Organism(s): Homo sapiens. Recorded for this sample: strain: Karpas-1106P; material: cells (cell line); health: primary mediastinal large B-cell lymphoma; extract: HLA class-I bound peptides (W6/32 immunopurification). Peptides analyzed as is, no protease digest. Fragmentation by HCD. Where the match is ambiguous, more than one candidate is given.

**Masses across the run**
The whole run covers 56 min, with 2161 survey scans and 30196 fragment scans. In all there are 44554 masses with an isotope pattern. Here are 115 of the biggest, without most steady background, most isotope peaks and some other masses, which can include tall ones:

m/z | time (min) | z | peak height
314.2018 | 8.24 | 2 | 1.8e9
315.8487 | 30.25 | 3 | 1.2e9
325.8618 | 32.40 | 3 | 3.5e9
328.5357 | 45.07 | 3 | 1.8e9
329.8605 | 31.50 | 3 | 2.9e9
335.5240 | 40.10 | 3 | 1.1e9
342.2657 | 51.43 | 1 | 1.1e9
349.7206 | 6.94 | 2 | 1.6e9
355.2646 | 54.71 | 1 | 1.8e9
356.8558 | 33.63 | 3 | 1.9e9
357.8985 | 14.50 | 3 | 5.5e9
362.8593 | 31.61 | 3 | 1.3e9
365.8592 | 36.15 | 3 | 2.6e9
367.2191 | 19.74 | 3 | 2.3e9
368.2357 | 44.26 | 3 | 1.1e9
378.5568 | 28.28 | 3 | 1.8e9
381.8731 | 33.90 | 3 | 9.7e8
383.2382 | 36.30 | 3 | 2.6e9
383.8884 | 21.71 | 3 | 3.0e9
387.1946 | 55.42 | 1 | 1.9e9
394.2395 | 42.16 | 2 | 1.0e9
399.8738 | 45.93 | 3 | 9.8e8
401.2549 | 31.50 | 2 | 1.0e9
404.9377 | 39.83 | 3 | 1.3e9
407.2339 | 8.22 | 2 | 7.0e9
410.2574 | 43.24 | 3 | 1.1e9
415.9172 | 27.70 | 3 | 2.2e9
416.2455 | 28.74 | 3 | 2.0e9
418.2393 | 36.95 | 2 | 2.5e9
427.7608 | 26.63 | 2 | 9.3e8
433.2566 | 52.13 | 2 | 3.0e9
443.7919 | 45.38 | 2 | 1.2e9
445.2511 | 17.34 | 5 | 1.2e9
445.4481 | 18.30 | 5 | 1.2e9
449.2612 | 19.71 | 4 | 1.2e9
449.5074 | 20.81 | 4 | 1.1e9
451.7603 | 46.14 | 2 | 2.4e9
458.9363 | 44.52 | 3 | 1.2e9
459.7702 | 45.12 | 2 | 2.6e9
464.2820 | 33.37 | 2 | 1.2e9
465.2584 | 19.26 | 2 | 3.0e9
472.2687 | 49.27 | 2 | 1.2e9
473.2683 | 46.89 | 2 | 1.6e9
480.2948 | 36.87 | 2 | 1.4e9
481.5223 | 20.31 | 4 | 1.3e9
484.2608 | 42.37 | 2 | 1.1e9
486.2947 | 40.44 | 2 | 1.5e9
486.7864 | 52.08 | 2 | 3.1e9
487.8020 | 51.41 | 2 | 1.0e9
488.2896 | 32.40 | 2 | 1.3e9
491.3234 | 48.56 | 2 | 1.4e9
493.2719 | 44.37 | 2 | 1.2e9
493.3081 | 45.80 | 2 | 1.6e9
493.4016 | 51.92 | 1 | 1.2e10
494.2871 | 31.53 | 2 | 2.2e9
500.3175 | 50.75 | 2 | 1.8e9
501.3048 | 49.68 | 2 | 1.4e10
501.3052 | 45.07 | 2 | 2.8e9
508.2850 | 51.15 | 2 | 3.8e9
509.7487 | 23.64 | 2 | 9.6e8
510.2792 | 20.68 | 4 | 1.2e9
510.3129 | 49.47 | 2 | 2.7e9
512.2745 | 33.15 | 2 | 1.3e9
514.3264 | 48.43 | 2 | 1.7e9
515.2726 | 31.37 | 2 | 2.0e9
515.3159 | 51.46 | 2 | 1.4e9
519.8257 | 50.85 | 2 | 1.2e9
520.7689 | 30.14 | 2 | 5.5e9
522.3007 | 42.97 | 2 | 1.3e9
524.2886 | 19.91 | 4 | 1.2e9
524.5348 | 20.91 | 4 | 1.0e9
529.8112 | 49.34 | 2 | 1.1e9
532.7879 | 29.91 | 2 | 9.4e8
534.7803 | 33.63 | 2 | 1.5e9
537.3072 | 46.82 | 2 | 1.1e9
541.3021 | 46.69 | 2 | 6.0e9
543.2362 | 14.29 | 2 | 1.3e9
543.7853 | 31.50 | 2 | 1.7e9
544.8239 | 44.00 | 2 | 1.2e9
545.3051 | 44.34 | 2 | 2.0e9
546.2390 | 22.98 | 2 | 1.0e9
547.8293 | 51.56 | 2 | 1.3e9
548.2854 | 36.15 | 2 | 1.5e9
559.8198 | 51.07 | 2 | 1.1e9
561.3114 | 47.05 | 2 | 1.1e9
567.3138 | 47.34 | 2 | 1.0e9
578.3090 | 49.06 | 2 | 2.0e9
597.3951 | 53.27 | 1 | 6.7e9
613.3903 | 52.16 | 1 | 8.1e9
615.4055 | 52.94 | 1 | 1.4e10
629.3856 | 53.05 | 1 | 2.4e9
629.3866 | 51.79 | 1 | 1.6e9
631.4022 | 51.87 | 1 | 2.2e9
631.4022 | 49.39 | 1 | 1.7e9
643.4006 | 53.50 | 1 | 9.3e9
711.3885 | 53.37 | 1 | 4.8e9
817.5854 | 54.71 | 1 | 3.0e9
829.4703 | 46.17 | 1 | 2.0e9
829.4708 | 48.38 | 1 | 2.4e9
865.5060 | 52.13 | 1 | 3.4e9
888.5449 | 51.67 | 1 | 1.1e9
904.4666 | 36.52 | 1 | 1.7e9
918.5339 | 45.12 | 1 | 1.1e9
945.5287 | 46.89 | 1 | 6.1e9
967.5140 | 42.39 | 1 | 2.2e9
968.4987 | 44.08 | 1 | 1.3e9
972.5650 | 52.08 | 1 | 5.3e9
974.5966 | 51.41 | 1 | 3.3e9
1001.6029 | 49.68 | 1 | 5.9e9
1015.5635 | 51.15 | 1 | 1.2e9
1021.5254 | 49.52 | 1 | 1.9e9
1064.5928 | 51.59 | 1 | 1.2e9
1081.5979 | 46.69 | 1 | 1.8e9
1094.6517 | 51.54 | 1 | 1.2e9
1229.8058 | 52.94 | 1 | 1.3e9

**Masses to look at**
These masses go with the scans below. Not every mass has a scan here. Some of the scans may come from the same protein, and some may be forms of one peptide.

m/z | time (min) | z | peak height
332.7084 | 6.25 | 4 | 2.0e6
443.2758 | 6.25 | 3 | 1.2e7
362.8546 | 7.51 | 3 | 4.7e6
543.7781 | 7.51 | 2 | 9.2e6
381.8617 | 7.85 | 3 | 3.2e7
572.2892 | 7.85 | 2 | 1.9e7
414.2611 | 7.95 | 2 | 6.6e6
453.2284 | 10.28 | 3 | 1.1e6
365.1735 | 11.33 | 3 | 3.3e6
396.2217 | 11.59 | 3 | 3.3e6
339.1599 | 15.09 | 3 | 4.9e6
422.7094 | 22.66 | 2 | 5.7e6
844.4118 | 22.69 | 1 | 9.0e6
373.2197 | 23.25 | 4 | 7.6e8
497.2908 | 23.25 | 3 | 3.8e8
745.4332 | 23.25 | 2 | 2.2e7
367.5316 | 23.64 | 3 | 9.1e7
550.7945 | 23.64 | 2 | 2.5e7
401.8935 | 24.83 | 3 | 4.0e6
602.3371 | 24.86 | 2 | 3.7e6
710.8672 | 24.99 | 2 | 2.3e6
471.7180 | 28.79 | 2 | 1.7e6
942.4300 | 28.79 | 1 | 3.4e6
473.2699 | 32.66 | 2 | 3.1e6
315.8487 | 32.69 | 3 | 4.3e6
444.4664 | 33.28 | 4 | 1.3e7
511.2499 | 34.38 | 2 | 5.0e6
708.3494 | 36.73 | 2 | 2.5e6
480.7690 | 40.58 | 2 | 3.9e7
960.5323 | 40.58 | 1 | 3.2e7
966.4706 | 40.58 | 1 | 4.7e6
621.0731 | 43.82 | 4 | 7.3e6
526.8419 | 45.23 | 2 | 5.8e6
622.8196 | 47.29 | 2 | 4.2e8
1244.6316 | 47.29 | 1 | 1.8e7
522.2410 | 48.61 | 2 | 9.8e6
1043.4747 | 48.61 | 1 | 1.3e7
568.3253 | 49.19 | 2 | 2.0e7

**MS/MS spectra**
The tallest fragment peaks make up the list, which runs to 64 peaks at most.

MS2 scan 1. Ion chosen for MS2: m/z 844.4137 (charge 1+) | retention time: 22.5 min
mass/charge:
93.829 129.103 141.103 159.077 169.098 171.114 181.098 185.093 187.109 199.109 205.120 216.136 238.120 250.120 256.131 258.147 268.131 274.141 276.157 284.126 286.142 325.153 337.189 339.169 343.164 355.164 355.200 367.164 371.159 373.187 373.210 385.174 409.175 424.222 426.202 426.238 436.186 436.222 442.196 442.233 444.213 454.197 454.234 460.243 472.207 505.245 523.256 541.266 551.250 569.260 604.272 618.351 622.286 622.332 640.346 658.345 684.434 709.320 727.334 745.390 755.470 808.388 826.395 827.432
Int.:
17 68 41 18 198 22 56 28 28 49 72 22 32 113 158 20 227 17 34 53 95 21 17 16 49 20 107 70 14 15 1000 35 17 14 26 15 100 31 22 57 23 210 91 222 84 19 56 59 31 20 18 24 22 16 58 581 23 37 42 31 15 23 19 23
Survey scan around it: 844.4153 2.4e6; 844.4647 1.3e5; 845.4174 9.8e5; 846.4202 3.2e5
Putative IDs:
* DAPTSPASV 99%
Source protein: Transducin-like enhancer protein 3 (TLE3, Q04726)
Fragment assignments: {"141.103": "internal AP-CO", "159.077": "a2", "169.098": "internal AP", "171.114": "internal PT-CO", "181.098": "internal PT-H2O", "185.093": "internal SP", "187.109": "y2-H2O", "199.109": "internal PT", "205.120": "y2", "256.131": "a3", "258.147": "y3-H2O", "268.131": "internal PTS-H2O", "276.157": "y3", "284.126": "b3", "286.142": "internal PTS", "343.164": "internal SPAS", "355.200": "y4-H2O", "367.164": "b4-H2O", "373.210": "y4", "385.174": "b4", "442.233": "y5-H2O", "444.213": "a5", "454.197": "b5-H2O", "454.234": "internal PTSPA", "460.243": "y5", "472.207": "b5", "541.266": "a6", "551.250": "b6-H2O", "569.260": "b6", "622.286": "b7-H2O", "658.345": "y7", "709.320": "b8-H2O", "727.334": "b8", "826.395": "prec-H2O"}

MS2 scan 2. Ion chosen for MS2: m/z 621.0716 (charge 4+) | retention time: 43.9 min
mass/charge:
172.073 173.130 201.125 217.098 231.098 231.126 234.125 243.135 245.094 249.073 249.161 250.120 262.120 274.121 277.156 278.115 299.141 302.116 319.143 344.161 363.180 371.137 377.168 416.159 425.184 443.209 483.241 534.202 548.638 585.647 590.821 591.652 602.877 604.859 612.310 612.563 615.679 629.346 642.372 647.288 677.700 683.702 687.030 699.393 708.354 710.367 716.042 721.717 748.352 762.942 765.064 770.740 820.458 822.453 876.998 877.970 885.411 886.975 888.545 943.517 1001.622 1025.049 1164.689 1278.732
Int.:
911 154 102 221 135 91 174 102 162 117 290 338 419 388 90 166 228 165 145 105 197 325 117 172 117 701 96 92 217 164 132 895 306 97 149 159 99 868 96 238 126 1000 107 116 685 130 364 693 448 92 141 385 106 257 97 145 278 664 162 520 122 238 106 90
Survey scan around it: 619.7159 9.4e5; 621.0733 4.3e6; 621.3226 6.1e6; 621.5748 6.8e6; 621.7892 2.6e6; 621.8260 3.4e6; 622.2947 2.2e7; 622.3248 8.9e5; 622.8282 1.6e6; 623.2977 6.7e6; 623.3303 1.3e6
Putative IDs:
* GNFNYIEFTRILKHGAKDKDD 99%
Source protein: Myosin regulatory light chain 12A (MYL12A, P19105) (or a close relative)
Fragment assignments: {"172.073": "b2", "234.125": "internal NF-CO", "243.135": "internal IE", "249.073": "y2", "249.161": "internal YI-CO", "250.120": "y7^3", "262.120": "internal NF", "277.156": "internal YI", "278.115": "internal NY", "302.116": "b3-NH3", "319.143": "b3", "377.168": "y3", "416.159": "b4-NH3", "425.184": "internal FNY", "443.209": "y8^2", "548.638": "y14^3", "591.652": "y15^3", "629.346": "y16^3", "683.702": "y17^3", "721.717": "y18^3", "748.352": "y7", "770.740": "y19^3", "822.453": "y14^2", "877.970": "y15-H2O^2", "885.411": "y8", "886.975": "y15^2", "943.517": "y16^2", "1025.049": "y17^2"}

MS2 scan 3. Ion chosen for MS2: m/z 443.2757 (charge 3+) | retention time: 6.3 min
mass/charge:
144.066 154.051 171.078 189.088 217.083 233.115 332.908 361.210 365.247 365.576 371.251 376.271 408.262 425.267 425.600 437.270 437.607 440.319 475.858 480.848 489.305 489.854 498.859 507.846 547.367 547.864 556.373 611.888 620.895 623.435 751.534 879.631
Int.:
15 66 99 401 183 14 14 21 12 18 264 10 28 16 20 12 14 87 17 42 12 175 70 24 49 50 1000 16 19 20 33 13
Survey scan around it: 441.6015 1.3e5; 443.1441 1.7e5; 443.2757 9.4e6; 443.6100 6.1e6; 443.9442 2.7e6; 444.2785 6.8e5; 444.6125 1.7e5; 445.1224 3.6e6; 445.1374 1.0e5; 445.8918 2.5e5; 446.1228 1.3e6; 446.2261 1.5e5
Putative IDs:
* SEPLRKKKKVD 99%
Source protein: Large ribosomal subunit protein mL40 (MRPL40, Q9NQ50)
Fragment assignments: {"189.088": "a2", "217.083": "b2", "233.115": "y2", "361.210": "y3", "371.251": "y9^3", "437.270": "prec-H2O^3", "437.607": "prec-H2O^3 iso1", "489.305": "y4", "507.846": "y8^2", "547.367": "y9-H2O^2", "547.864": "y9-NH3^2", "556.373": "y9^2", "611.888": "y10-H2O^2", "620.895": "y10^2", "623.435": "internal PLRKK", "751.534": "internal PLRKKK"}

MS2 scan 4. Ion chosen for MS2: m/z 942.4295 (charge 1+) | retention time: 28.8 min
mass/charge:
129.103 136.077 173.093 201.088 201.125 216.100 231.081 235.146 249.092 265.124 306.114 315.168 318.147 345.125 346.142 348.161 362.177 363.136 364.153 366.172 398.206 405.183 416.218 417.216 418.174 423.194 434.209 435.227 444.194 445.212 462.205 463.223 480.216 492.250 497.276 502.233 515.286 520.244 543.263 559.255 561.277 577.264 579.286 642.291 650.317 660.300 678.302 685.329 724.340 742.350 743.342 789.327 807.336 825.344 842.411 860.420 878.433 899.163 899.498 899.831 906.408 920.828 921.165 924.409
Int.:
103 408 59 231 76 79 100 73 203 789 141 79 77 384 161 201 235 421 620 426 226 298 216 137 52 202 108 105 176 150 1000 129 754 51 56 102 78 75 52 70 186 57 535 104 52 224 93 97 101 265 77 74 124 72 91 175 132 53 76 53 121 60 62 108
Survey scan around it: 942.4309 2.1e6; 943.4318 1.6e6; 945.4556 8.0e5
Putative IDs:
* EAYVGGTM[+15.9949]V 99%
Source protein: Polypeptide N-acetylgalactosaminyltransferase 2 (GALNT2, Q10471)
Fragment assignments: {"136.077": "immonium Y", "173.093": "a2", "201.088": "b2", "201.125": "y2-CH4SO", "216.100": "internal GGT", "231.081": "internal TM[+15.9949]-H2O", "249.092": "internal TM[+15.9949]", "265.124": "y2", "306.114": "internal GTM[+15.9949]", "315.168": "internal VGGT", "348.161": "y3-H2O", "363.136": "internal GGTM[+15.9949]", "364.153": "b3", "366.172": "y3", "405.183": "y4-H2O", "416.218": "y5-CH4SO", "423.194": "y4", "435.227": "a4", "445.212": "b4-H2O", "462.205": "y5-H2O", "463.223": "b4", "480.216": "y5", "492.250": "a5", "502.233": "b5-H2O", "515.286": "y6-CH4SO", "520.244": "b5", "559.255": "b6-H2O", "561.277": "y6-H2O", "577.264": "b6", "579.286": "y6", "660.300": "b7-H2O", "724.340": "y7-H2O", "742.350": "y7", "807.336": "b8-H2O", "825.344": "b8", "878.433": "prec-CH4SO"}

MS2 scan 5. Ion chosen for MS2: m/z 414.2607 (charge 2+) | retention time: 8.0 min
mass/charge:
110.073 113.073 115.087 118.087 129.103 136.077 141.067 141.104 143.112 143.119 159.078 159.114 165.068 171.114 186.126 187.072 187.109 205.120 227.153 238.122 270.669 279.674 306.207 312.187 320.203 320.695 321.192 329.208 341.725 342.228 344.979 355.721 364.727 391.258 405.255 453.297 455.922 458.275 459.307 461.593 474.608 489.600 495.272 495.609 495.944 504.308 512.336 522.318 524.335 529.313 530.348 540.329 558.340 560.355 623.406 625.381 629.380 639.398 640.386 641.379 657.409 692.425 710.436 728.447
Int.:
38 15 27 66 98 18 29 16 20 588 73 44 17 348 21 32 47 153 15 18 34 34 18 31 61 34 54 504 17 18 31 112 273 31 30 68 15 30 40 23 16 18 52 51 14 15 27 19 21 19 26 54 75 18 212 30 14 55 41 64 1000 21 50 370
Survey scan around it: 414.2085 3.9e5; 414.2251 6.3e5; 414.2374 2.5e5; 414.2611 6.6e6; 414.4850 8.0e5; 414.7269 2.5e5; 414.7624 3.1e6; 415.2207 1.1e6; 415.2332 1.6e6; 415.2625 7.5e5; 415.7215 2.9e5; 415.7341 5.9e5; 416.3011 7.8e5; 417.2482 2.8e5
Putative IDs:
* VAPRAKSV 99%
Source protein: DNA topoisomerase 2-alpha (TOP2A, P11388)
Fragment assignments: {"118.087": "y1", "143.119": "a2", "171.114": "b2", "187.109": "y2-H2O", "205.120": "y2", "320.203": "y6-H2O^2", "320.695": "y6-NH3^2", "329.208": "y6^2", "355.721": "b7^2", "364.727": "y7^2", "405.255": "prec-H2O^2", "453.297": "internal PRAK", "540.329": "internal PRAKS", "560.355": "y5", "623.406": "b6", "639.398": "y6-H2O", "640.386": "y6-NH3", "657.409": "y6", "692.425": "b7-H2O", "710.436": "b7", "728.447": "y7"}

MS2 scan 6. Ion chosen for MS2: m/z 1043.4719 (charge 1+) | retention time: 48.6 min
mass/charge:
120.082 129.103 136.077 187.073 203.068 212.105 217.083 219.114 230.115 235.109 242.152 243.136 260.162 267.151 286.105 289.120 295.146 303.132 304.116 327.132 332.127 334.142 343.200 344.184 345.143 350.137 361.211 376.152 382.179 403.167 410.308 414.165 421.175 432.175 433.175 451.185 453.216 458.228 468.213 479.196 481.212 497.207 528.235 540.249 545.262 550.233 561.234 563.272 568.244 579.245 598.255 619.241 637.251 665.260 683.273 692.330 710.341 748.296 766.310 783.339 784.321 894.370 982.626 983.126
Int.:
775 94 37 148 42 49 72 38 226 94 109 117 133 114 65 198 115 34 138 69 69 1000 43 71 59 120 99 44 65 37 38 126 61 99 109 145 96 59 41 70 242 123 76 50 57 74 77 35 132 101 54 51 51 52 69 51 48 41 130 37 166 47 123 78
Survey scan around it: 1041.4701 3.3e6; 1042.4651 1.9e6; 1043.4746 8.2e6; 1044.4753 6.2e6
Putative IDs:
* DAFFSDTQI 99%
Source protein: DmX-like protein 2 (DMXL2, Q8TDJ6)
Fragment assignments: {"120.082": "immonium F", "187.073": "b2", "203.068": "internal SD", "212.105": "internal TQ-H2O", "217.083": "internal DT", "219.114": "internal AF", "230.115": "internal TQ", "235.109": "internal FS", "242.152": "y2-H2O", "260.162": "y2", "267.151": "internal FF-CO", "286.105": "internal SDT-H2O", "295.146": "internal FF", "304.116": "internal SDT", "327.132": "internal DTQ-H2O", "332.127": "internal FSD-H2O", "334.142": "b3", "343.200": "y3-H2O", "345.143": "internal DTQ", "350.137": "internal FSD", "361.211": "y3", "382.179": "internal FFS", "432.175": "internal SDTQ", "451.185": "internal FSDT", "453.216": "a4", "458.228": "y4-H2O", "481.212": "b4", "497.207": "internal FFSD", "540.249": "a5", "545.262": "y5-H2O", "550.233": "b5-H2O", "563.272": "y5", "568.244": "b5", "665.260": "b6-H2O", "683.273": "b6", "692.330": "y6-H2O", "710.341": "y6", "766.310": "b7-H2O", "784.321": "b7", "894.370": "b8-H2O"}

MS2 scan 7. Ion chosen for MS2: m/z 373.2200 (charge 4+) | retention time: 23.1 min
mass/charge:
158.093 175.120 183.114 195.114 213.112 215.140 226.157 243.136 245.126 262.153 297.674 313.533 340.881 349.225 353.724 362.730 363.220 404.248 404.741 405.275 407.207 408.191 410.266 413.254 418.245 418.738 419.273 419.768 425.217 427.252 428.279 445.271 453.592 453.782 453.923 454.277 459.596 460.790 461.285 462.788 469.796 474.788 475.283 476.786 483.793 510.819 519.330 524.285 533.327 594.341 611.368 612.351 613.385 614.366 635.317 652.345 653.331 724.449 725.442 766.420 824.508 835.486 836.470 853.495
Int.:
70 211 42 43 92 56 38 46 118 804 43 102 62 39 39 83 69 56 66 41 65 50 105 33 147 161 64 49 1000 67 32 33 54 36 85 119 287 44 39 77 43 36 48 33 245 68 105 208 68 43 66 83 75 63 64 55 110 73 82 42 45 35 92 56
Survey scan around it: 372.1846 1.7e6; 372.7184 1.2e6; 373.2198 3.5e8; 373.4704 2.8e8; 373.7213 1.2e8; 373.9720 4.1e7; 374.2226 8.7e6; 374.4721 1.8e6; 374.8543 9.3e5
Putative IDs:
* EARVLQGVLVRYS 85%
Source protein: Polycystin-1 (PKD1, P98161)
Fragment assignments: {"213.112": "y3^2", "407.207": "y3-H2O", "408.191": "y3-NH3", "418.245": "b8-H2O^2", "418.738": "b8-NH3^2", "425.217": "y3", "427.252": "b8^2", "454.277": "y12^3", "474.788": "b9-H2O^2", "475.283": "b9-NH3^2", "483.793": "b9^2", "524.285": "y4", "533.327": "b10^2", "835.486": "b8-H2O", "836.470": "b8-NH3", "853.495": "b8"}

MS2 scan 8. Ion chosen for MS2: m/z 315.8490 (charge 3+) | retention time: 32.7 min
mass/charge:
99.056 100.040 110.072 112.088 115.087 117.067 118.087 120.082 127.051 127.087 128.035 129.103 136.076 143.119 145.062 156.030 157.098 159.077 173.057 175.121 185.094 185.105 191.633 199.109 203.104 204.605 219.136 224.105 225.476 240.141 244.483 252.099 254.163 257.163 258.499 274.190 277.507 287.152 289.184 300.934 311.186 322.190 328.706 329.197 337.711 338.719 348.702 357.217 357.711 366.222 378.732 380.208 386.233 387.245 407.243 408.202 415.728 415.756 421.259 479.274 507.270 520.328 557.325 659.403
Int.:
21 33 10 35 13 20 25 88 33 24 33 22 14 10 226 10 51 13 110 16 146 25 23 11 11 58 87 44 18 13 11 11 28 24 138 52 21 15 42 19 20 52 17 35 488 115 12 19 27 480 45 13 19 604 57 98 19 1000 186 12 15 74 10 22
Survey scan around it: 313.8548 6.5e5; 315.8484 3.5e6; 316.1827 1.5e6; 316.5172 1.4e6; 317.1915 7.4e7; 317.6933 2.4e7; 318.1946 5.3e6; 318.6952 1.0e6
Putative IDs:
* DGPRVFRV 99%
Source protein: Phenylalanine--tRNA ligase alpha subunit (FARSA, Q9Y285)
Fragment assignments: {"112.088": "immonium R-NH3", "118.087": "y1", "120.082": "immonium F", "145.062": "a2", "173.057": "b2", "204.605": "b4-H2O^2", "252.099": "b3-H2O", "254.163": "internal PR", "257.163": "y2-NH3", "258.499": "y6^3", "274.190": "y2", "277.507": "y7^3", "311.186": "internal GPR", "338.719": "y5^2", "378.732": "y6-NH3^2", "387.245": "y6^2", "407.243": "y7-NH3^2", "408.202": "b4-H2O", "415.756": "y7^2", "421.259": "y3", "507.270": "b5-H2O", "520.328": "y4", "659.403": "y5-NH3"}

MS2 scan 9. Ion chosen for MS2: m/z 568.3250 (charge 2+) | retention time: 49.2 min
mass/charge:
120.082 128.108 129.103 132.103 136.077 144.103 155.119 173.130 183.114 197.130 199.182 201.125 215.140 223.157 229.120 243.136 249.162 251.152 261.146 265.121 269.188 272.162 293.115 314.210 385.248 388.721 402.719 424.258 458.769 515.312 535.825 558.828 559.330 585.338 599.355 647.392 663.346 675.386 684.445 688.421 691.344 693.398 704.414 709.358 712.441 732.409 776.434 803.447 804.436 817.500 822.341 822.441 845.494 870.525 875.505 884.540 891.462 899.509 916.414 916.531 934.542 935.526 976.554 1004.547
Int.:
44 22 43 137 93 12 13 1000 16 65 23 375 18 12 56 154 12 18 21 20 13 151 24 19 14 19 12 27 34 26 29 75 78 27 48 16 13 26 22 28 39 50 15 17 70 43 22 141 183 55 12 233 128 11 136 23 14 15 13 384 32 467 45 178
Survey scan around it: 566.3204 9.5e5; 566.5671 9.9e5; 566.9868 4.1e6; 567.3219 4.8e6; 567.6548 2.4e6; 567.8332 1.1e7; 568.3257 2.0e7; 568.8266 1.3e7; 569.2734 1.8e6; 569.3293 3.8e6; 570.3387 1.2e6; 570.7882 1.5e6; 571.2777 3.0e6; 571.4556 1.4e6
Putative IDs:
* SLIERLYEI 99%
Source protein: Transcription termination factor 1 (TTF1, Q15361)
Fragment assignments: {"132.103": "y1", "136.077": "immonium Y", "173.130": "a2", "183.114": "b2-H2O", "201.125": "b2", "243.136": "y2-H2O", "261.146": "y2", "265.121": "internal YE-CO", "293.115": "internal YE", "314.210": "b3", "402.719": "y6-H2O^2", "599.355": "b5", "675.386": "y5-H2O", "684.445": "a6", "693.398": "y5", "712.441": "b6", "804.436": "y6-H2O", "822.441": "y6", "875.505": "b7", "935.526": "y7", "976.554": "a8", "1004.547": "b8"}

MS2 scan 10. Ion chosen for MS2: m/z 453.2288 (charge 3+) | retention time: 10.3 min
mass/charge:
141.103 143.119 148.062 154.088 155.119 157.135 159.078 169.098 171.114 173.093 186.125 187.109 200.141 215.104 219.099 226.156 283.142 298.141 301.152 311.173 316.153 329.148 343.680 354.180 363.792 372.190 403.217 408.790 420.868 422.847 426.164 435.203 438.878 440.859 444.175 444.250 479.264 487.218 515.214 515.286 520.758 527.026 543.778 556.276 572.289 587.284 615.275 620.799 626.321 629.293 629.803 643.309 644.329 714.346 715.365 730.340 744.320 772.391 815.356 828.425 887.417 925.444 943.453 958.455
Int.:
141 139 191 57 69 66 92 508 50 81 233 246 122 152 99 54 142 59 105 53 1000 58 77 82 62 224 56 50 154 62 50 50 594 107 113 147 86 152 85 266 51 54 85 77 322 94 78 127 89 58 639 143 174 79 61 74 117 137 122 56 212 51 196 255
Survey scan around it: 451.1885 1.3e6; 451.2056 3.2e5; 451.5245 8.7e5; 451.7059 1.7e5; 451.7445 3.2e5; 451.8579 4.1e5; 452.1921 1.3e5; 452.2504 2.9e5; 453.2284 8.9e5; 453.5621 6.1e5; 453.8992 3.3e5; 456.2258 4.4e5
Putative IDs:
* VDGKADGAEAKPAE 99%
Source protein: Myosin-9 (MYH9, P35579)
Fragment assignments: {"141.103": "internal PA-CO", "148.062": "y1", "169.098": "internal PA", "186.125": "internal GK", "187.109": "a2", "200.141": "internal KA", "215.104": "b2", "219.099": "y2", "226.156": "internal KP", "298.141": "y3-H2O", "301.152": "internal DGK", "316.153": "y3", "329.148": "internal GAEA", "372.190": "internal DGKA", "435.203": "y9-H2O^2", "444.250": "y4", "515.286": "y5", "543.778": "y11^2", "572.289": "y12^2", "620.799": "y13-H2O^2", "626.321": "y6-H2O", "629.803": "y13^2", "643.309": "b7", "644.329": "y6", "714.346": "b8", "715.365": "y7", "772.391": "y8", "887.417": "y9", "958.455": "y10"}

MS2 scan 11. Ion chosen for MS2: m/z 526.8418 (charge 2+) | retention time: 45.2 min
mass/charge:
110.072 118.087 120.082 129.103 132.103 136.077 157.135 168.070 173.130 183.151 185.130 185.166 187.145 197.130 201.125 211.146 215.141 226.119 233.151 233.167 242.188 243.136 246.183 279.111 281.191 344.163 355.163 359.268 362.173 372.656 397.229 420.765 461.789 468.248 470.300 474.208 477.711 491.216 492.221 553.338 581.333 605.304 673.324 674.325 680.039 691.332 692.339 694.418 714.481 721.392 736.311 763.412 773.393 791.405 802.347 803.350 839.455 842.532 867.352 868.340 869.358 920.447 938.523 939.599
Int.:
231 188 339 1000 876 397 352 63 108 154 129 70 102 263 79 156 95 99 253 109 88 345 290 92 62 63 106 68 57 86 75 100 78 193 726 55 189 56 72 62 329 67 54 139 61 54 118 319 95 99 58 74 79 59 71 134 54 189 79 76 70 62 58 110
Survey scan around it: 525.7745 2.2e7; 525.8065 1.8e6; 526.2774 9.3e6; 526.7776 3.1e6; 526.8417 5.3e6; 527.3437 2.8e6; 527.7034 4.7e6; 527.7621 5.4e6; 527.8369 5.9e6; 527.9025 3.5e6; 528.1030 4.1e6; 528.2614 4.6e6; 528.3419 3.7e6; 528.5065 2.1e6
Putative IDs:
* LPQEIIIKV 99%
Source protein: Zinc finger protein 180 (ZNF180, Q9UJW8)
Fragment assignments: {"118.087": "y1", "183.151": "a2", "211.146": "b2", "246.183": "y2", "355.163": "internal PQE", "359.268": "y3", "461.789": "y8-NH3^2", "468.248": "b4", "470.300": "y8^2", "553.338": "a5", "581.333": "b5", "694.418": "b6", "714.481": "y6", "842.532": "y7", "939.599": "y8"}

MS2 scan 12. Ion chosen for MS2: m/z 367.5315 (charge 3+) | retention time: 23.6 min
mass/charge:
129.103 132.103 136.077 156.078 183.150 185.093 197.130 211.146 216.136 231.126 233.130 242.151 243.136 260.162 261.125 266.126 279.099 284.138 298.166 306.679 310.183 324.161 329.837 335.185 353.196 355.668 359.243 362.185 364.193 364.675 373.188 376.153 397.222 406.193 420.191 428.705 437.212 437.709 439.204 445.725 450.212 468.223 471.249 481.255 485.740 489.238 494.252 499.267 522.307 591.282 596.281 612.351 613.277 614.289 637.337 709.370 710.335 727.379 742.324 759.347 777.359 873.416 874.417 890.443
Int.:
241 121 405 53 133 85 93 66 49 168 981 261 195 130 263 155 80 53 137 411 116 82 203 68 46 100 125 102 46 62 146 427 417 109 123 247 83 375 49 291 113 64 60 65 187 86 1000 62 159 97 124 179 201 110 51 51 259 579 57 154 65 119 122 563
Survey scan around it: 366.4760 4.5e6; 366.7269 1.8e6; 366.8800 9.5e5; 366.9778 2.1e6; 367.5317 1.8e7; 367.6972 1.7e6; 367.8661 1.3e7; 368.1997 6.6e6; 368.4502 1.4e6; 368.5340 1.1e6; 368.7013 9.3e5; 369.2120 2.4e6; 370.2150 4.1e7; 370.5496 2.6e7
Putative IDs:
* LPYDSKHQI 99%
Source protein: Tyrosine-protein phosphatase non-receptor type 22 (PTPN22, Q9Y2R2)
Fragment assignments: {"132.103": "y1", "136.077": "immonium Y", "183.150": "a2", "211.146": "b2", "216.136": "internal SK", "233.130": "internal PY-CO", "242.151": "y2-H2O", "243.136": "y2-NH3", "260.162": "y2", "261.125": "internal PY", "266.126": "internal HQ", "279.099": "internal YD", "298.166": "y5-NH3^2", "306.679": "y5^2", "329.837": "y8^3", "335.185": "internal SKH-H2O", "353.196": "internal SKH", "364.193": "y6^2", "376.153": "internal PYD", "397.222": "y3", "437.212": "y7-NH3^2", "445.725": "y7^2", "468.223": "internal DSKH", "481.255": "internal SKHQ", "485.740": "y8-NH3^2", "489.238": "b4", "494.252": "y8^2", "591.282": "internal PYDSK", "612.351": "y5", "709.370": "y6-H2O", "727.379": "y6", "873.416": "y7-NH3", "874.417": "y7-NH3 iso1", "890.443": "y7"}

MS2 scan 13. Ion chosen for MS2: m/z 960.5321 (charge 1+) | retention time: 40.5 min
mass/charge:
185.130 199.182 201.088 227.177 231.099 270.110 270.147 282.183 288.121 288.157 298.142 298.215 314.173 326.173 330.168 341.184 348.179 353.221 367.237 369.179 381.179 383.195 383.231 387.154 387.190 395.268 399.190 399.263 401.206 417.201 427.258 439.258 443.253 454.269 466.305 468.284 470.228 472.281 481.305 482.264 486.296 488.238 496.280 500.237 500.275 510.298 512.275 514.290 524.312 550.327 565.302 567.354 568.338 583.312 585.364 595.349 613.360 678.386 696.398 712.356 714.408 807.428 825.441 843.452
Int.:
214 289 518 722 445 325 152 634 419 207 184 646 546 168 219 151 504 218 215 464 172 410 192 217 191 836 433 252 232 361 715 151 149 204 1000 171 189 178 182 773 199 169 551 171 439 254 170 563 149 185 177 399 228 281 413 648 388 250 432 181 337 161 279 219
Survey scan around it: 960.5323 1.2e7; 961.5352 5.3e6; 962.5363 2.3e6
Putative IDs:
* LLAESVTEV 99%
Source protein: Cytoplasmic dynein 1 heavy chain 1 (DYNC1H1, Q14204)
Fragment assignments: {"199.182": "a2", "227.177": "b2", "270.110": "internal AES-H2O", "270.147": "internal SVT-H2O", "288.121": "internal AES", "288.157": "internal SVT", "298.215": "b3", "314.173": "internal LAE", "330.168": "y3-H2O", "348.179": "y3", "387.190": "internal AESV", "399.263": "a4", "401.206": "internal LAES", "417.201": "internal ESVT", "427.258": "b4", "486.296": "a5", "496.280": "b5-H2O", "514.290": "b5", "585.364": "a6", "595.349": "b6-H2O", "613.360": "b6", "696.398": "b7-H2O", "714.408": "b7", "825.441": "b8-H2O", "843.452": "b8"}

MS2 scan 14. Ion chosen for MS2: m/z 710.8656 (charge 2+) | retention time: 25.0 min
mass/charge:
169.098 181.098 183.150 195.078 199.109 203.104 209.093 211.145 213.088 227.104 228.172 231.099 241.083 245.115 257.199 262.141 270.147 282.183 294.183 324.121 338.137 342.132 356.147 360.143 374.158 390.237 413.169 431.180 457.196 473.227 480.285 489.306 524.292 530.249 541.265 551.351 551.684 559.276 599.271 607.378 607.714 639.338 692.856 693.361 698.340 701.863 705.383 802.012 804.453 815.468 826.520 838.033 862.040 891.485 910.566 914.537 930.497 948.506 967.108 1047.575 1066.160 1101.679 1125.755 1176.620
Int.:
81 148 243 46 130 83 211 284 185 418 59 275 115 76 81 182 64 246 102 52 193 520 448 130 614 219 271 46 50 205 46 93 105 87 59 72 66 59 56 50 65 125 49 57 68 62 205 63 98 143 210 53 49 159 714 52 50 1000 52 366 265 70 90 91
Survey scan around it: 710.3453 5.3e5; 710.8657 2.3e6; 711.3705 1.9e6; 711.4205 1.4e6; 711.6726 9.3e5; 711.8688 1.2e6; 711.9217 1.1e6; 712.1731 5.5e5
Putative IDs:
* [+42.0106]-TTEVGSVSEVKKD 99%
Source protein: Band 4.1-like protein 2 (EPB41L2, O43491)
Fragment assignments: {"203.104": "internal TE-CO", "213.088": "internal TE-H2O", "227.104": "b2-H2O", "228.172": "internal VK", "231.099": "internal TE", "245.115": "b2", "257.199": "internal KK", "262.141": "y2", "356.147": "b3-H2O", "374.158": "b3", "390.237": "y3", "473.227": "b4", "489.306": "y4", "524.292": "y10^2", "530.249": "b5", "599.271": "b6-H2O", "639.338": "y12^2", "698.340": "b7-H2O", "701.863": "prec-H2O^2", "705.383": "y6", "804.453": "y7", "891.485": "y8", "930.497": "y9-H2O", "948.506": "y9", "1047.575": "y10", "1176.620": "y11"}

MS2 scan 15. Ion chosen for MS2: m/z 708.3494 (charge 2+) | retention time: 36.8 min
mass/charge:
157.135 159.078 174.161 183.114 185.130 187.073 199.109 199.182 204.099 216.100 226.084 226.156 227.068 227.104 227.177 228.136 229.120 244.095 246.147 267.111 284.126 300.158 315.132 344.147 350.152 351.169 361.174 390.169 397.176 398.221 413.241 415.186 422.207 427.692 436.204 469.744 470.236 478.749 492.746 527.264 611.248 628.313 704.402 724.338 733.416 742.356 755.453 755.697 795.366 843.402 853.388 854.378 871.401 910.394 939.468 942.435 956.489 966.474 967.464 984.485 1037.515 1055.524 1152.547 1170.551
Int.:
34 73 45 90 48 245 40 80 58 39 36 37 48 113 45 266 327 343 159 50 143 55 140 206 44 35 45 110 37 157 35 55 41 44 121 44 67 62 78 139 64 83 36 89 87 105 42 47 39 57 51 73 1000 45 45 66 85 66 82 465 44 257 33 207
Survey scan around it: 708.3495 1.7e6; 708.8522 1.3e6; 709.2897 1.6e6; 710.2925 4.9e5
Putative IDs:
* FLHETNEIADQV 99%
Source protein: Intraflagellar transport protein 172 homolog (IFT172, Q9UG01)
Fragment assignments: {"157.135": "internal IA-CO", "159.078": "internal AD-CO", "185.130": "internal IA", "187.073": "internal AD", "216.100": "internal TN", "226.084": "internal NE-H2O", "228.136": "y2-H2O", "229.120": "y2-NH3", "244.095": "internal NE", "246.147": "y2", "267.111": "internal HE", "300.158": "internal IAD", "315.132": "internal ADQ", "344.147": "y3-NH3", "361.174": "y3", "398.221": "b3", "415.186": "y4-NH3", "427.692": "b7-NH3^2", "436.204": "b7^2", "492.746": "b8^2", "527.264": "b4", "628.313": "b5", "742.356": "b6", "843.402": "a7", "853.388": "b7-H2O", "854.378": "b7-NH3", "871.401": "b7", "956.489": "a8", "966.474": "b8-H2O", "967.464": "b8-NH3", "984.485": "b8", "1037.515": "b9-H2O", "1055.524": "b9", "1152.547": "b10-H2O", "1170.551": "b10"}

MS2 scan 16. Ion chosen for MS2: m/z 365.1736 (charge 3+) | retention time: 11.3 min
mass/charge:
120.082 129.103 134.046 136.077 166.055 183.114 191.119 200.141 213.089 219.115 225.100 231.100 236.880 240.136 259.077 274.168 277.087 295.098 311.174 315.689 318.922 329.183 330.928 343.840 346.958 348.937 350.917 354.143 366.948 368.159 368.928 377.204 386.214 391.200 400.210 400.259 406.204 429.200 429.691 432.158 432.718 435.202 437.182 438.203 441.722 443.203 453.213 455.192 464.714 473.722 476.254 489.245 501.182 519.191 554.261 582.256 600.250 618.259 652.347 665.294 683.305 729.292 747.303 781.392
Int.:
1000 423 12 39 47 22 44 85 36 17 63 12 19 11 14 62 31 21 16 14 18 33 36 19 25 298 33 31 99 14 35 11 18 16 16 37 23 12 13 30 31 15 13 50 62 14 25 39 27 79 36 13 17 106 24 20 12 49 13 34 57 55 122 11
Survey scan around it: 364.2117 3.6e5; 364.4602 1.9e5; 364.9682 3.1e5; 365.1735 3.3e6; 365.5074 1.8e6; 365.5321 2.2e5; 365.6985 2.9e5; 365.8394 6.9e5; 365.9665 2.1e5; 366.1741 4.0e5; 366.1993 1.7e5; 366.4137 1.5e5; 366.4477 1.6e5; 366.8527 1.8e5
Putative IDs:
* FAKEVSHEM[+15.9949] 99%
Source protein: mRNA-capping enzyme (RNGTT, O60942)
Fragment assignments: {"120.082": "immonium F", "166.055": "y1", "191.119": "a2", "200.141": "internal AK", "219.115": "b2", "225.100": "internal SH", "231.100": "y2-CH4SO", "277.087": "y2-H2O", "295.098": "y2", "311.174": "internal AKE-H2O", "329.183": "internal AKE", "343.840": "prec-CH4SO^3", "354.143": "internal SHE", "368.159": "y3-CH4SO", "400.210": "b7^2", "406.204": "y7-CH4SO^2", "429.200": "y7-H2O^2", "429.691": "y7-NH3^2", "432.158": "y3", "438.203": "y7^2", "441.722": "y8-CH4SO^2", "453.213": "internal EVSH", "455.192": "y4-CH4SO", "464.714": "y8-H2O^2", "473.722": "y8^2", "476.254": "b4", "501.182": "y4-H2O", "519.191": "y4", "554.261": "y5-CH4SO", "600.250": "y5-H2O", "618.259": "y5", "683.305": "y6-CH4SO", "729.292": "y6-H2O", "747.303": "y6"}

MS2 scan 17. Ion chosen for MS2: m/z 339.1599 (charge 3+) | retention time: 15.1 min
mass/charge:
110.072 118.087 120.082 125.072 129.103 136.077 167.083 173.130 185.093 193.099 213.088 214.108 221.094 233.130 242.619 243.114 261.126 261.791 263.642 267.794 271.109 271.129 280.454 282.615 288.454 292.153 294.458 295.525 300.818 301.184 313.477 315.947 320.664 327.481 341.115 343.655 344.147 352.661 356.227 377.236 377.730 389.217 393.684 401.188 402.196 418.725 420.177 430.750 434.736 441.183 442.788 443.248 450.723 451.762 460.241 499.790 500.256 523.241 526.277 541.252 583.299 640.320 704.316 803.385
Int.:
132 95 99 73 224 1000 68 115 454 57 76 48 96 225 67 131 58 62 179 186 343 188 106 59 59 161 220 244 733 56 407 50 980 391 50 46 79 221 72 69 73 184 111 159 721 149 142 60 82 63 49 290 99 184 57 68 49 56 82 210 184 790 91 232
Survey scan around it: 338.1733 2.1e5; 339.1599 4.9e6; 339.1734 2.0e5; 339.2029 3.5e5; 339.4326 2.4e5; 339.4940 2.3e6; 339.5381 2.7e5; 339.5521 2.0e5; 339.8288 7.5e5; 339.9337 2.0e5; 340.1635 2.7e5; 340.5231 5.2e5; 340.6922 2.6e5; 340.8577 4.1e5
Putative IDs:
* DPYGGHRDV 99%
Source protein: Mediator of RNA polymerase II transcription subunit 13-like (MED13L, Q71F56)
Fragment assignments: {"110.072": "immonium H", "118.087": "y1", "136.077": "immonium Y", "185.093": "a2", "193.099": "internal YG-CO", "213.088": "b2", "221.094": "internal YG", "233.130": "internal PY-CO", "261.126": "internal PY", "263.642": "y4^2", "292.153": "y5^2", "300.818": "y8^3", "320.664": "y6^2", "389.217": "y3", "393.684": "y7-NH3^2", "402.196": "y7^2", "441.183": "b8-NH3^2", "450.723": "y8^2", "526.277": "y4", "583.299": "y5", "640.320": "y6", "803.385": "y7"}

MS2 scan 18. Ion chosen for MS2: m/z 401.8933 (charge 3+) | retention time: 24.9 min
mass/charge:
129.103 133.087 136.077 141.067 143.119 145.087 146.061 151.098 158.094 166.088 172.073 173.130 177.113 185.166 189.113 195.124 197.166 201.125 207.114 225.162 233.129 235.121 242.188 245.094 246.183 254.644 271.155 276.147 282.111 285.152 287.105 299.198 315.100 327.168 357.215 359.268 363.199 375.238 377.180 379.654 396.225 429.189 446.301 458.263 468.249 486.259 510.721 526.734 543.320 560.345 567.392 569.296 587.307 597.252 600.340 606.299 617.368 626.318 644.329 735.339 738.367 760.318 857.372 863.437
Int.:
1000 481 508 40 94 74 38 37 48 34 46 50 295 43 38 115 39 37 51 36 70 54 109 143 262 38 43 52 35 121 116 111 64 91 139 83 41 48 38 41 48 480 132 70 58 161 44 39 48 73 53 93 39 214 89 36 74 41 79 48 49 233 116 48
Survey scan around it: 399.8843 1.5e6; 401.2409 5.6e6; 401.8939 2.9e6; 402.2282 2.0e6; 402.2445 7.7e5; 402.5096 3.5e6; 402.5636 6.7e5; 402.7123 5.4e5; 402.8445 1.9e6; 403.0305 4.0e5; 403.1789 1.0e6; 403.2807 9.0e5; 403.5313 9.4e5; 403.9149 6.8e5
Putative IDs:
* KLDETGNSLKV 99%
Source protein: DNA topoisomerase 2-alpha (TOP2A, P11388)
Fragment assignments: {"225.162": "b2-NH3", "235.121": "b4-NH3^2", "242.188": "b2", "246.183": "y2", "285.152": "b5-H2O^2", "357.215": "b3", "359.268": "y3", "446.301": "y4", "458.263": "a4", "468.249": "b4-H2O", "486.259": "b4", "543.320": "y5-NH3", "560.345": "y5", "569.296": "b5-H2O", "587.307": "b5", "600.340": "y6-NH3", "617.368": "y6", "626.318": "b6-H2O", "644.329": "b6"}

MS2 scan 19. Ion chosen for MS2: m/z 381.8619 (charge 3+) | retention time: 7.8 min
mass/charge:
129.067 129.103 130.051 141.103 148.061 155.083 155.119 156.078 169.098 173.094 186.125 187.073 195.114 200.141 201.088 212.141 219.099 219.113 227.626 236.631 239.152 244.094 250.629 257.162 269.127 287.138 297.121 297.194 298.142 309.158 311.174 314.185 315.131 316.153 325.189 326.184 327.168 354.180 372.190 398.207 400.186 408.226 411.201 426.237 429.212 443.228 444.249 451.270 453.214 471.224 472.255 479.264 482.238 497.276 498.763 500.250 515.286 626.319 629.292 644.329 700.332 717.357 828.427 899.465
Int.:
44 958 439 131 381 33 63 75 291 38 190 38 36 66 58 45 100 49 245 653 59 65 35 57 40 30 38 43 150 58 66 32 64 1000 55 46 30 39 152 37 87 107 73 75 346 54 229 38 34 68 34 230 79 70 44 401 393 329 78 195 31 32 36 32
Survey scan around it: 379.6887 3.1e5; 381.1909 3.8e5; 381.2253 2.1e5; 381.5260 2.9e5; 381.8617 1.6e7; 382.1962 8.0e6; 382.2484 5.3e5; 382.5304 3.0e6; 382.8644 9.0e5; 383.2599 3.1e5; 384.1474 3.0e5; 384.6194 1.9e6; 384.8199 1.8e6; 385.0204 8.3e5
Relative to scan 10, this peptide measures about 214.10 Da lighter. The peaks in common include scan 10's y1, y2, y3, y4, y5 and y6. Shifted by that mass: that scan's b7 to 429.212 (b5 here), b8 to 500.250 (b6 here).
Putative IDs:
* GKADGAEAKPAE 99%
Source protein: Myosin-9 (MYH9, P35579)
Fragment assignments: {"129.067": "internal GA", "130.051": "y1-H2O", "148.061": "y1", "169.098": "b2-NH3", "186.125": "b2", "187.073": "internal AD", "200.141": "internal KA", "201.088": "y2-H2O", "219.099": "y2", "239.152": "b3-H2O", "244.094": "internal ADG", "250.629": "b6^2", "257.162": "b3", "297.194": "internal AKP", "298.142": "y3-H2O", "315.131": "internal ADGA", "316.153": "y3", "354.180": "b4-H2O", "372.190": "b4", "411.201": "b5-H2O", "426.237": "y4-H2O", "429.212": "b5", "444.249": "y4", "472.255": "a6", "482.238": "b6-H2O", "497.276": "y5-H2O", "498.763": "b11^2", "500.250": "b6", "515.286": "y5", "626.319": "y6-H2O", "629.292": "b7", "644.329": "y6", "700.332": "b8", "828.427": "b9"}

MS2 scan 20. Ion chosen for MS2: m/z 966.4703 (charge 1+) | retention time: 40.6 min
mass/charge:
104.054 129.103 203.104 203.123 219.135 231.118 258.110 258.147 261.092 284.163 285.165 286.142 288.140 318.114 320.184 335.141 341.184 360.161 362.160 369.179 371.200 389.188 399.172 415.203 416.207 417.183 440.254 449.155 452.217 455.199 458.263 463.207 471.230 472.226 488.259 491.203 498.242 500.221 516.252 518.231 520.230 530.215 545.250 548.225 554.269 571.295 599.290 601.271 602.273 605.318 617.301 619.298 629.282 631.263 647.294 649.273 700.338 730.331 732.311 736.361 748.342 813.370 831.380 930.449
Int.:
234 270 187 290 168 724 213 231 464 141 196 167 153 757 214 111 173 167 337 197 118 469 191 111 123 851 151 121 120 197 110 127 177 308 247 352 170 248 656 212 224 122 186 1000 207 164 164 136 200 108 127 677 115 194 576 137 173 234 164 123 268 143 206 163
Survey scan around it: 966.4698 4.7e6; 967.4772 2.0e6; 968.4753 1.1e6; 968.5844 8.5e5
Putative IDs:
* MVMEGVTTV 99%
Source protein: Intraflagellar transport protein 172 homolog (IFT172, Q9UG01)
Fragment assignments: {"104.054": "immonium M", "203.123": "a2", "219.135": "y2", "231.118": "b2", "258.147": "internal GVT", "286.142": "internal EGV", "318.114": "internal MEG", "320.184": "y3", "360.161": "internal VME", "362.160": "b3", "417.183": "internal VMEG", "458.263": "y5-H2O", "463.207": "a4", "491.203": "b4", "520.230": "a5", "530.215": "b5-H2O", "548.225": "b5", "605.318": "y6", "619.298": "a6", "629.282": "b6-H2O", "647.294": "b6", "730.331": "b7-H2O", "736.361": "y7", "748.342": "b7", "831.380": "b8-H2O"}

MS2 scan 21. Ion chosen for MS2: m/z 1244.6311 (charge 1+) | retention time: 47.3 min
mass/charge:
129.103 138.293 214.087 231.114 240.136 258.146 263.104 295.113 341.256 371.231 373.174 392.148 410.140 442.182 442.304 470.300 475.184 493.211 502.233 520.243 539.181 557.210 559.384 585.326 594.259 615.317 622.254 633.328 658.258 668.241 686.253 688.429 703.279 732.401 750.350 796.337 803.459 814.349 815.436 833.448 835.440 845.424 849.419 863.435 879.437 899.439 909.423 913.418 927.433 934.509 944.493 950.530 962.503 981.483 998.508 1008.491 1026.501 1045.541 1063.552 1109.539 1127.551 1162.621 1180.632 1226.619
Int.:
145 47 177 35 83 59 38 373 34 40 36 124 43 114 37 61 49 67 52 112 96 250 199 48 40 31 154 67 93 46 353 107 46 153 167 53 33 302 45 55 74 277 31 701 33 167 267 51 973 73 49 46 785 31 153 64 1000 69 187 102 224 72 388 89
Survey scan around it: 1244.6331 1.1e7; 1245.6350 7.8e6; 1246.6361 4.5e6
Putative IDs:
* FM[+15.9949]FDEKLVTV 99%
Source protein: Serine/threonine-protein phosphatase 6 catalytic subunit (PPP6C, O00743)
Fragment assignments: {"231.114": "b2-CH4SO", "240.136": "internal EK-H2O", "258.146": "internal EK", "263.104": "internal FD", "295.113": "b2", "341.256": "internal KLV", "371.231": "internal EKL", "373.174": "internal DEK", "392.148": "internal FDE", "410.140": "internal M[+15.9949]FD", "442.182": "b3", "442.304": "internal KLVT", "470.300": "internal EKLV", "493.211": "b4-CH4SO", "520.243": "internal FDEK", "539.181": "internal M[+15.9949]FDE", "557.210": "b4", "559.384": "y5", "622.254": "b5-CH4SO", "658.258": "a5", "668.241": "b5-H2O", "686.253": "b5", "688.429": "y6", "750.350": "b6-CH4SO", "796.337": "b6-H2O", "803.459": "y7", "814.349": "b6", "863.435": "b7-CH4SO", "899.439": "a7", "909.423": "b7-H2O", "927.433": "b7", "950.530": "y8", "962.503": "b8-CH4SO", "998.508": "a8", "1008.491": "b8-H2O", "1026.501": "b8", "1063.552": "b9-CH4SO", "1109.539": "b9-H2O", "1127.551": "b9", "1180.632": "prec-CH4SO", "1226.619": "prec-H2O"}

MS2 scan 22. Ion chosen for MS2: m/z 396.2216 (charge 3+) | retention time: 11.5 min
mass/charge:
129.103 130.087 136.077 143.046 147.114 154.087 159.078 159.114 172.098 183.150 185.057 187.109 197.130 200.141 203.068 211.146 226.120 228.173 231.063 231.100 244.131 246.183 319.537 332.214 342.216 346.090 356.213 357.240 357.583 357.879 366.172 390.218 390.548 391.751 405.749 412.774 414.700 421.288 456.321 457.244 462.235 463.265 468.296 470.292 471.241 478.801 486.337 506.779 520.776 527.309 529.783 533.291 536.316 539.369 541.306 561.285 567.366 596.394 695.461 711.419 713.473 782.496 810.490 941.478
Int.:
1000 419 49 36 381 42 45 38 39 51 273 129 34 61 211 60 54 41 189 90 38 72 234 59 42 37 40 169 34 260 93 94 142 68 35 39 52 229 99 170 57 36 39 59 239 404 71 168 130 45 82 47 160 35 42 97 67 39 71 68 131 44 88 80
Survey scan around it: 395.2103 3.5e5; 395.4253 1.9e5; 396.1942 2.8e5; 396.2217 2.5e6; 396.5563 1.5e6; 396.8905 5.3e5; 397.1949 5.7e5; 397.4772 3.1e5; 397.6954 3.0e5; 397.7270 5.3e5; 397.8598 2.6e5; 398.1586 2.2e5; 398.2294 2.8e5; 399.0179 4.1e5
Putative IDs:
* DDDKTRPLVK 99%
Source protein: Telomerase RNA component interacting RNase (TRIR, Q9BQ61)
Fragment assignments: {"129.103": "y1-H2O", "130.087": "y1-NH3", "147.114": "y1", "183.150": "internal PL-CO", "203.068": "a2", "211.146": "internal PL", "228.173": "y2-H2O", "231.063": "b2", "244.131": "internal DK", "246.183": "y2", "319.537": "y8^3", "346.090": "b3", "357.240": "y6^2", "357.879": "y9^3", "366.172": "b6^2", "390.218": "prec-H2O^3", "390.548": "prec-NH3^3", "412.774": "y7-NH3^2", "414.700": "b7^2", "421.288": "y7^2", "456.321": "y4", "462.235": "b8-H2O^2", "468.296": "internal TRPL", "470.292": "y8-NH3^2", "471.241": "b8^2", "478.801": "y8^2", "520.776": "b9^2", "527.309": "y9-H2O^2", "536.316": "y9^2", "695.461": "y6-H2O", "713.473": "y6", "941.478": "b8"}

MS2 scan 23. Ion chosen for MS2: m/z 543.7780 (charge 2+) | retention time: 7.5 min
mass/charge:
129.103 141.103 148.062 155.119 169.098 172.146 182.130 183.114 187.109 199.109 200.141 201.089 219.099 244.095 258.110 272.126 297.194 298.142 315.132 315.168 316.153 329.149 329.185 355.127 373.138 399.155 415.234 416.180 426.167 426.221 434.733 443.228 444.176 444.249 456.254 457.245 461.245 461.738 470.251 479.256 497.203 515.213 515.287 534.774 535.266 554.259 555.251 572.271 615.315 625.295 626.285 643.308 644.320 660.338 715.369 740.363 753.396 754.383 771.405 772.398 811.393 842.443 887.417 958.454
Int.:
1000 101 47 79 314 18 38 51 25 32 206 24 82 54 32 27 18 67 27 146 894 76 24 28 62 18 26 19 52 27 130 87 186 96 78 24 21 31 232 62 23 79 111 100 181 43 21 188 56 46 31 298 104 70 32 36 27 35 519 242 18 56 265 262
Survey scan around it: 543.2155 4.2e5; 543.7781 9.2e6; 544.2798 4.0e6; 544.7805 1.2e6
Against scan 19, this peptide measures about 57.02 Da lighter. Shared peaks include that scan's y1, y2, y3, y4 and y5. Shifted by that mass: scan 19's b3 to 200.141 (b2 here), b4 to 315.168 (b3 here), b6 to 443.228 (b5 here), b7 to 572.271 (b6 here), b8 to 643.308 (b7 here).
Putative IDs:
* KADGAEAKPAE 99%
Source protein: Myosin-9 (MYH9, P35579)
Fragment assignments: {"141.103": "internal PA-CO", "148.062": "y1", "169.098": "internal PA", "172.146": "a2", "182.130": "b2-H2O", "183.114": "b2-NH3", "200.141": "b2", "201.089": "y2-H2O", "219.099": "y2", "244.095": "internal ADG", "258.110": "internal GAE", "272.126": "internal AEA", "297.194": "internal AKP", "298.142": "b3-NH3", "315.132": "internal ADGA", "315.168": "b3", "316.153": "y3", "329.149": "internal GAEA", "329.185": "internal EAK", "373.138": "internal DGAE", "415.234": "a5", "426.221": "b9-NH3^2", "434.733": "b9^2", "443.228": "b5", "444.249": "y4", "461.245": "b10-H2O^2", "461.738": "b10-NH3^2", "470.251": "b10^2", "515.287": "y5", "534.774": "prec-H2O^2", "535.266": "prec-NH3^2", "554.259": "b6-H2O", "555.251": "b6-NH3", "572.271": "b6", "615.315": "a7", "625.295": "b7-H2O", "626.285": "b7-NH3", "643.308": "b7", "715.369": "y7", "753.396": "b8-H2O", "754.383": "b8-NH3", "771.405": "b8", "887.417": "y9", "958.454": "y10"}

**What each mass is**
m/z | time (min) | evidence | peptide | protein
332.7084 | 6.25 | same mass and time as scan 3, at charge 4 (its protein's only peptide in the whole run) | SEPLRKKKKVD | MRPL40 (rests on one peptide)
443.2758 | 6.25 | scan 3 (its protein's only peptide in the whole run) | SEPLRKKKKVD | MRPL40 (rests on one peptide)
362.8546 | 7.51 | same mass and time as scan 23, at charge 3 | KADGAEAKPAE | MYH9
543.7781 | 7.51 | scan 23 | KADGAEAKPAE | MYH9
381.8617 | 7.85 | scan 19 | GKADGAEAKPAE | MYH9
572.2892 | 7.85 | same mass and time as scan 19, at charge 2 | GKADGAEAKPAE | MYH9
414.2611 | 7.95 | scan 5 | VAPRAKSV | TOP2A
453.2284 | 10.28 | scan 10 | VDGKADGAEAKPAE | MYH9
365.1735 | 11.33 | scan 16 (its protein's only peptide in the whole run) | FAKEVSHEM[+15.9949] | RNGTT (rests on one peptide)
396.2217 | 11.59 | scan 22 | DDDKTRPLVK | TRIR
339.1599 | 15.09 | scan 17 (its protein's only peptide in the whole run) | DPYGGHRDV | MED13L (rests on one peptide)
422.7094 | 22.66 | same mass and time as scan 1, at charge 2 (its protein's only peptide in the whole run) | DAPTSPASV | TLE3 (rests on one peptide)
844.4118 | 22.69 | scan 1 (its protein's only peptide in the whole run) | DAPTSPASV | TLE3 (rests on one peptide)
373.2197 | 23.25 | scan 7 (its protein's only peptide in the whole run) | EARVLQGVLVRYS | PKD1 (rests on one peptide)
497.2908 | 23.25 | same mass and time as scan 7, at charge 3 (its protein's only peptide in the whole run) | EARVLQGVLVRYS | PKD1 (rests on one peptide)
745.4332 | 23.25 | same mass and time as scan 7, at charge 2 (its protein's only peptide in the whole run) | EARVLQGVLVRYS | PKD1 (rests on one peptide)
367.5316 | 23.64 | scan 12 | LPYDSKHQI | PTPN22
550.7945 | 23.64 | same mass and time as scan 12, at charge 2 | LPYDSKHQI | PTPN22
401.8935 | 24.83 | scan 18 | KLDETGNSLKV | TOP2A
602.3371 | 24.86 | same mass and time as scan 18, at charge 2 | KLDETGNSLKV | TOP2A
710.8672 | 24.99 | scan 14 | [+42.0106]-TTEVGSVSEVKKD | EPB41L2
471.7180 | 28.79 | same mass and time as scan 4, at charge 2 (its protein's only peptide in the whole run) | EAYVGGTM[+15.9949]V | GALNT2 (rests on one peptide)
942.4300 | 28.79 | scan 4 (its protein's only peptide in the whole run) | EAYVGGTM[+15.9949]V | GALNT2 (rests on one peptide)
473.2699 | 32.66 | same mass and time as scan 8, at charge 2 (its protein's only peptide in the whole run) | DGPRVFRV | FARSA (rests on one peptide)
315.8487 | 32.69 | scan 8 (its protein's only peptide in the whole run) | DGPRVFRV | FARSA (rests on one peptide)
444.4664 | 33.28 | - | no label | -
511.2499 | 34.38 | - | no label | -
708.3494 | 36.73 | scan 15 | FLHETNEIADQV | IFT172
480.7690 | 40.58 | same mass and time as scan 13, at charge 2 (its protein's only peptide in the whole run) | LLAESVTEV | DYNC1H1 (rests on one peptide)
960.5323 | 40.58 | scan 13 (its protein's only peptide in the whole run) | LLAESVTEV | DYNC1H1 (rests on one peptide)
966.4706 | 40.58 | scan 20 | MVMEGVTTV | IFT172
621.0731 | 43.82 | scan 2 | GNFNYIEFTRILKHGAKDKDD | MYL12A (or a close relative)
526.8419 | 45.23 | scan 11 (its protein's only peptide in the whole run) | LPQEIIIKV | ZNF180 (rests on one peptide)
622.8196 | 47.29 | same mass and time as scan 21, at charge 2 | FM[+15.9949]FDEKLVTV | PPP6C
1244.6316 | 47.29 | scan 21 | FM[+15.9949]FDEKLVTV | PPP6C
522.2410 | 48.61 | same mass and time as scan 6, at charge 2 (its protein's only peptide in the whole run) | DAFFSDTQI | DMXL2 (rests on one peptide)
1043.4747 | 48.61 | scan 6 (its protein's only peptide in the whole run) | DAFFSDTQI | DMXL2 (rests on one peptide)
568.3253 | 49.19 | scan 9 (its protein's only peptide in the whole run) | SLIERLYEI | TTF1 (rests on one peptide)

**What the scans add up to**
- Scans 5 and 18: 2 peptides of DNA topoisomerase 2-alpha (TOP2A, P11388). These scans cover residues 278-288 and 1506-1513 of its 1531 residues.
- Scans 10, 19 and 23: 3 peptides of Myosin-9 (MYH9, P35579). These scans cover residues 1947-1960 of its 1960 residues.
- Scans 15 and 20: 2 peptides of Intraflagellar transport protein 172 homolog (IFT172, Q9UG01). These scans cover residues 580-588 and 659-670 of its 1749 residues.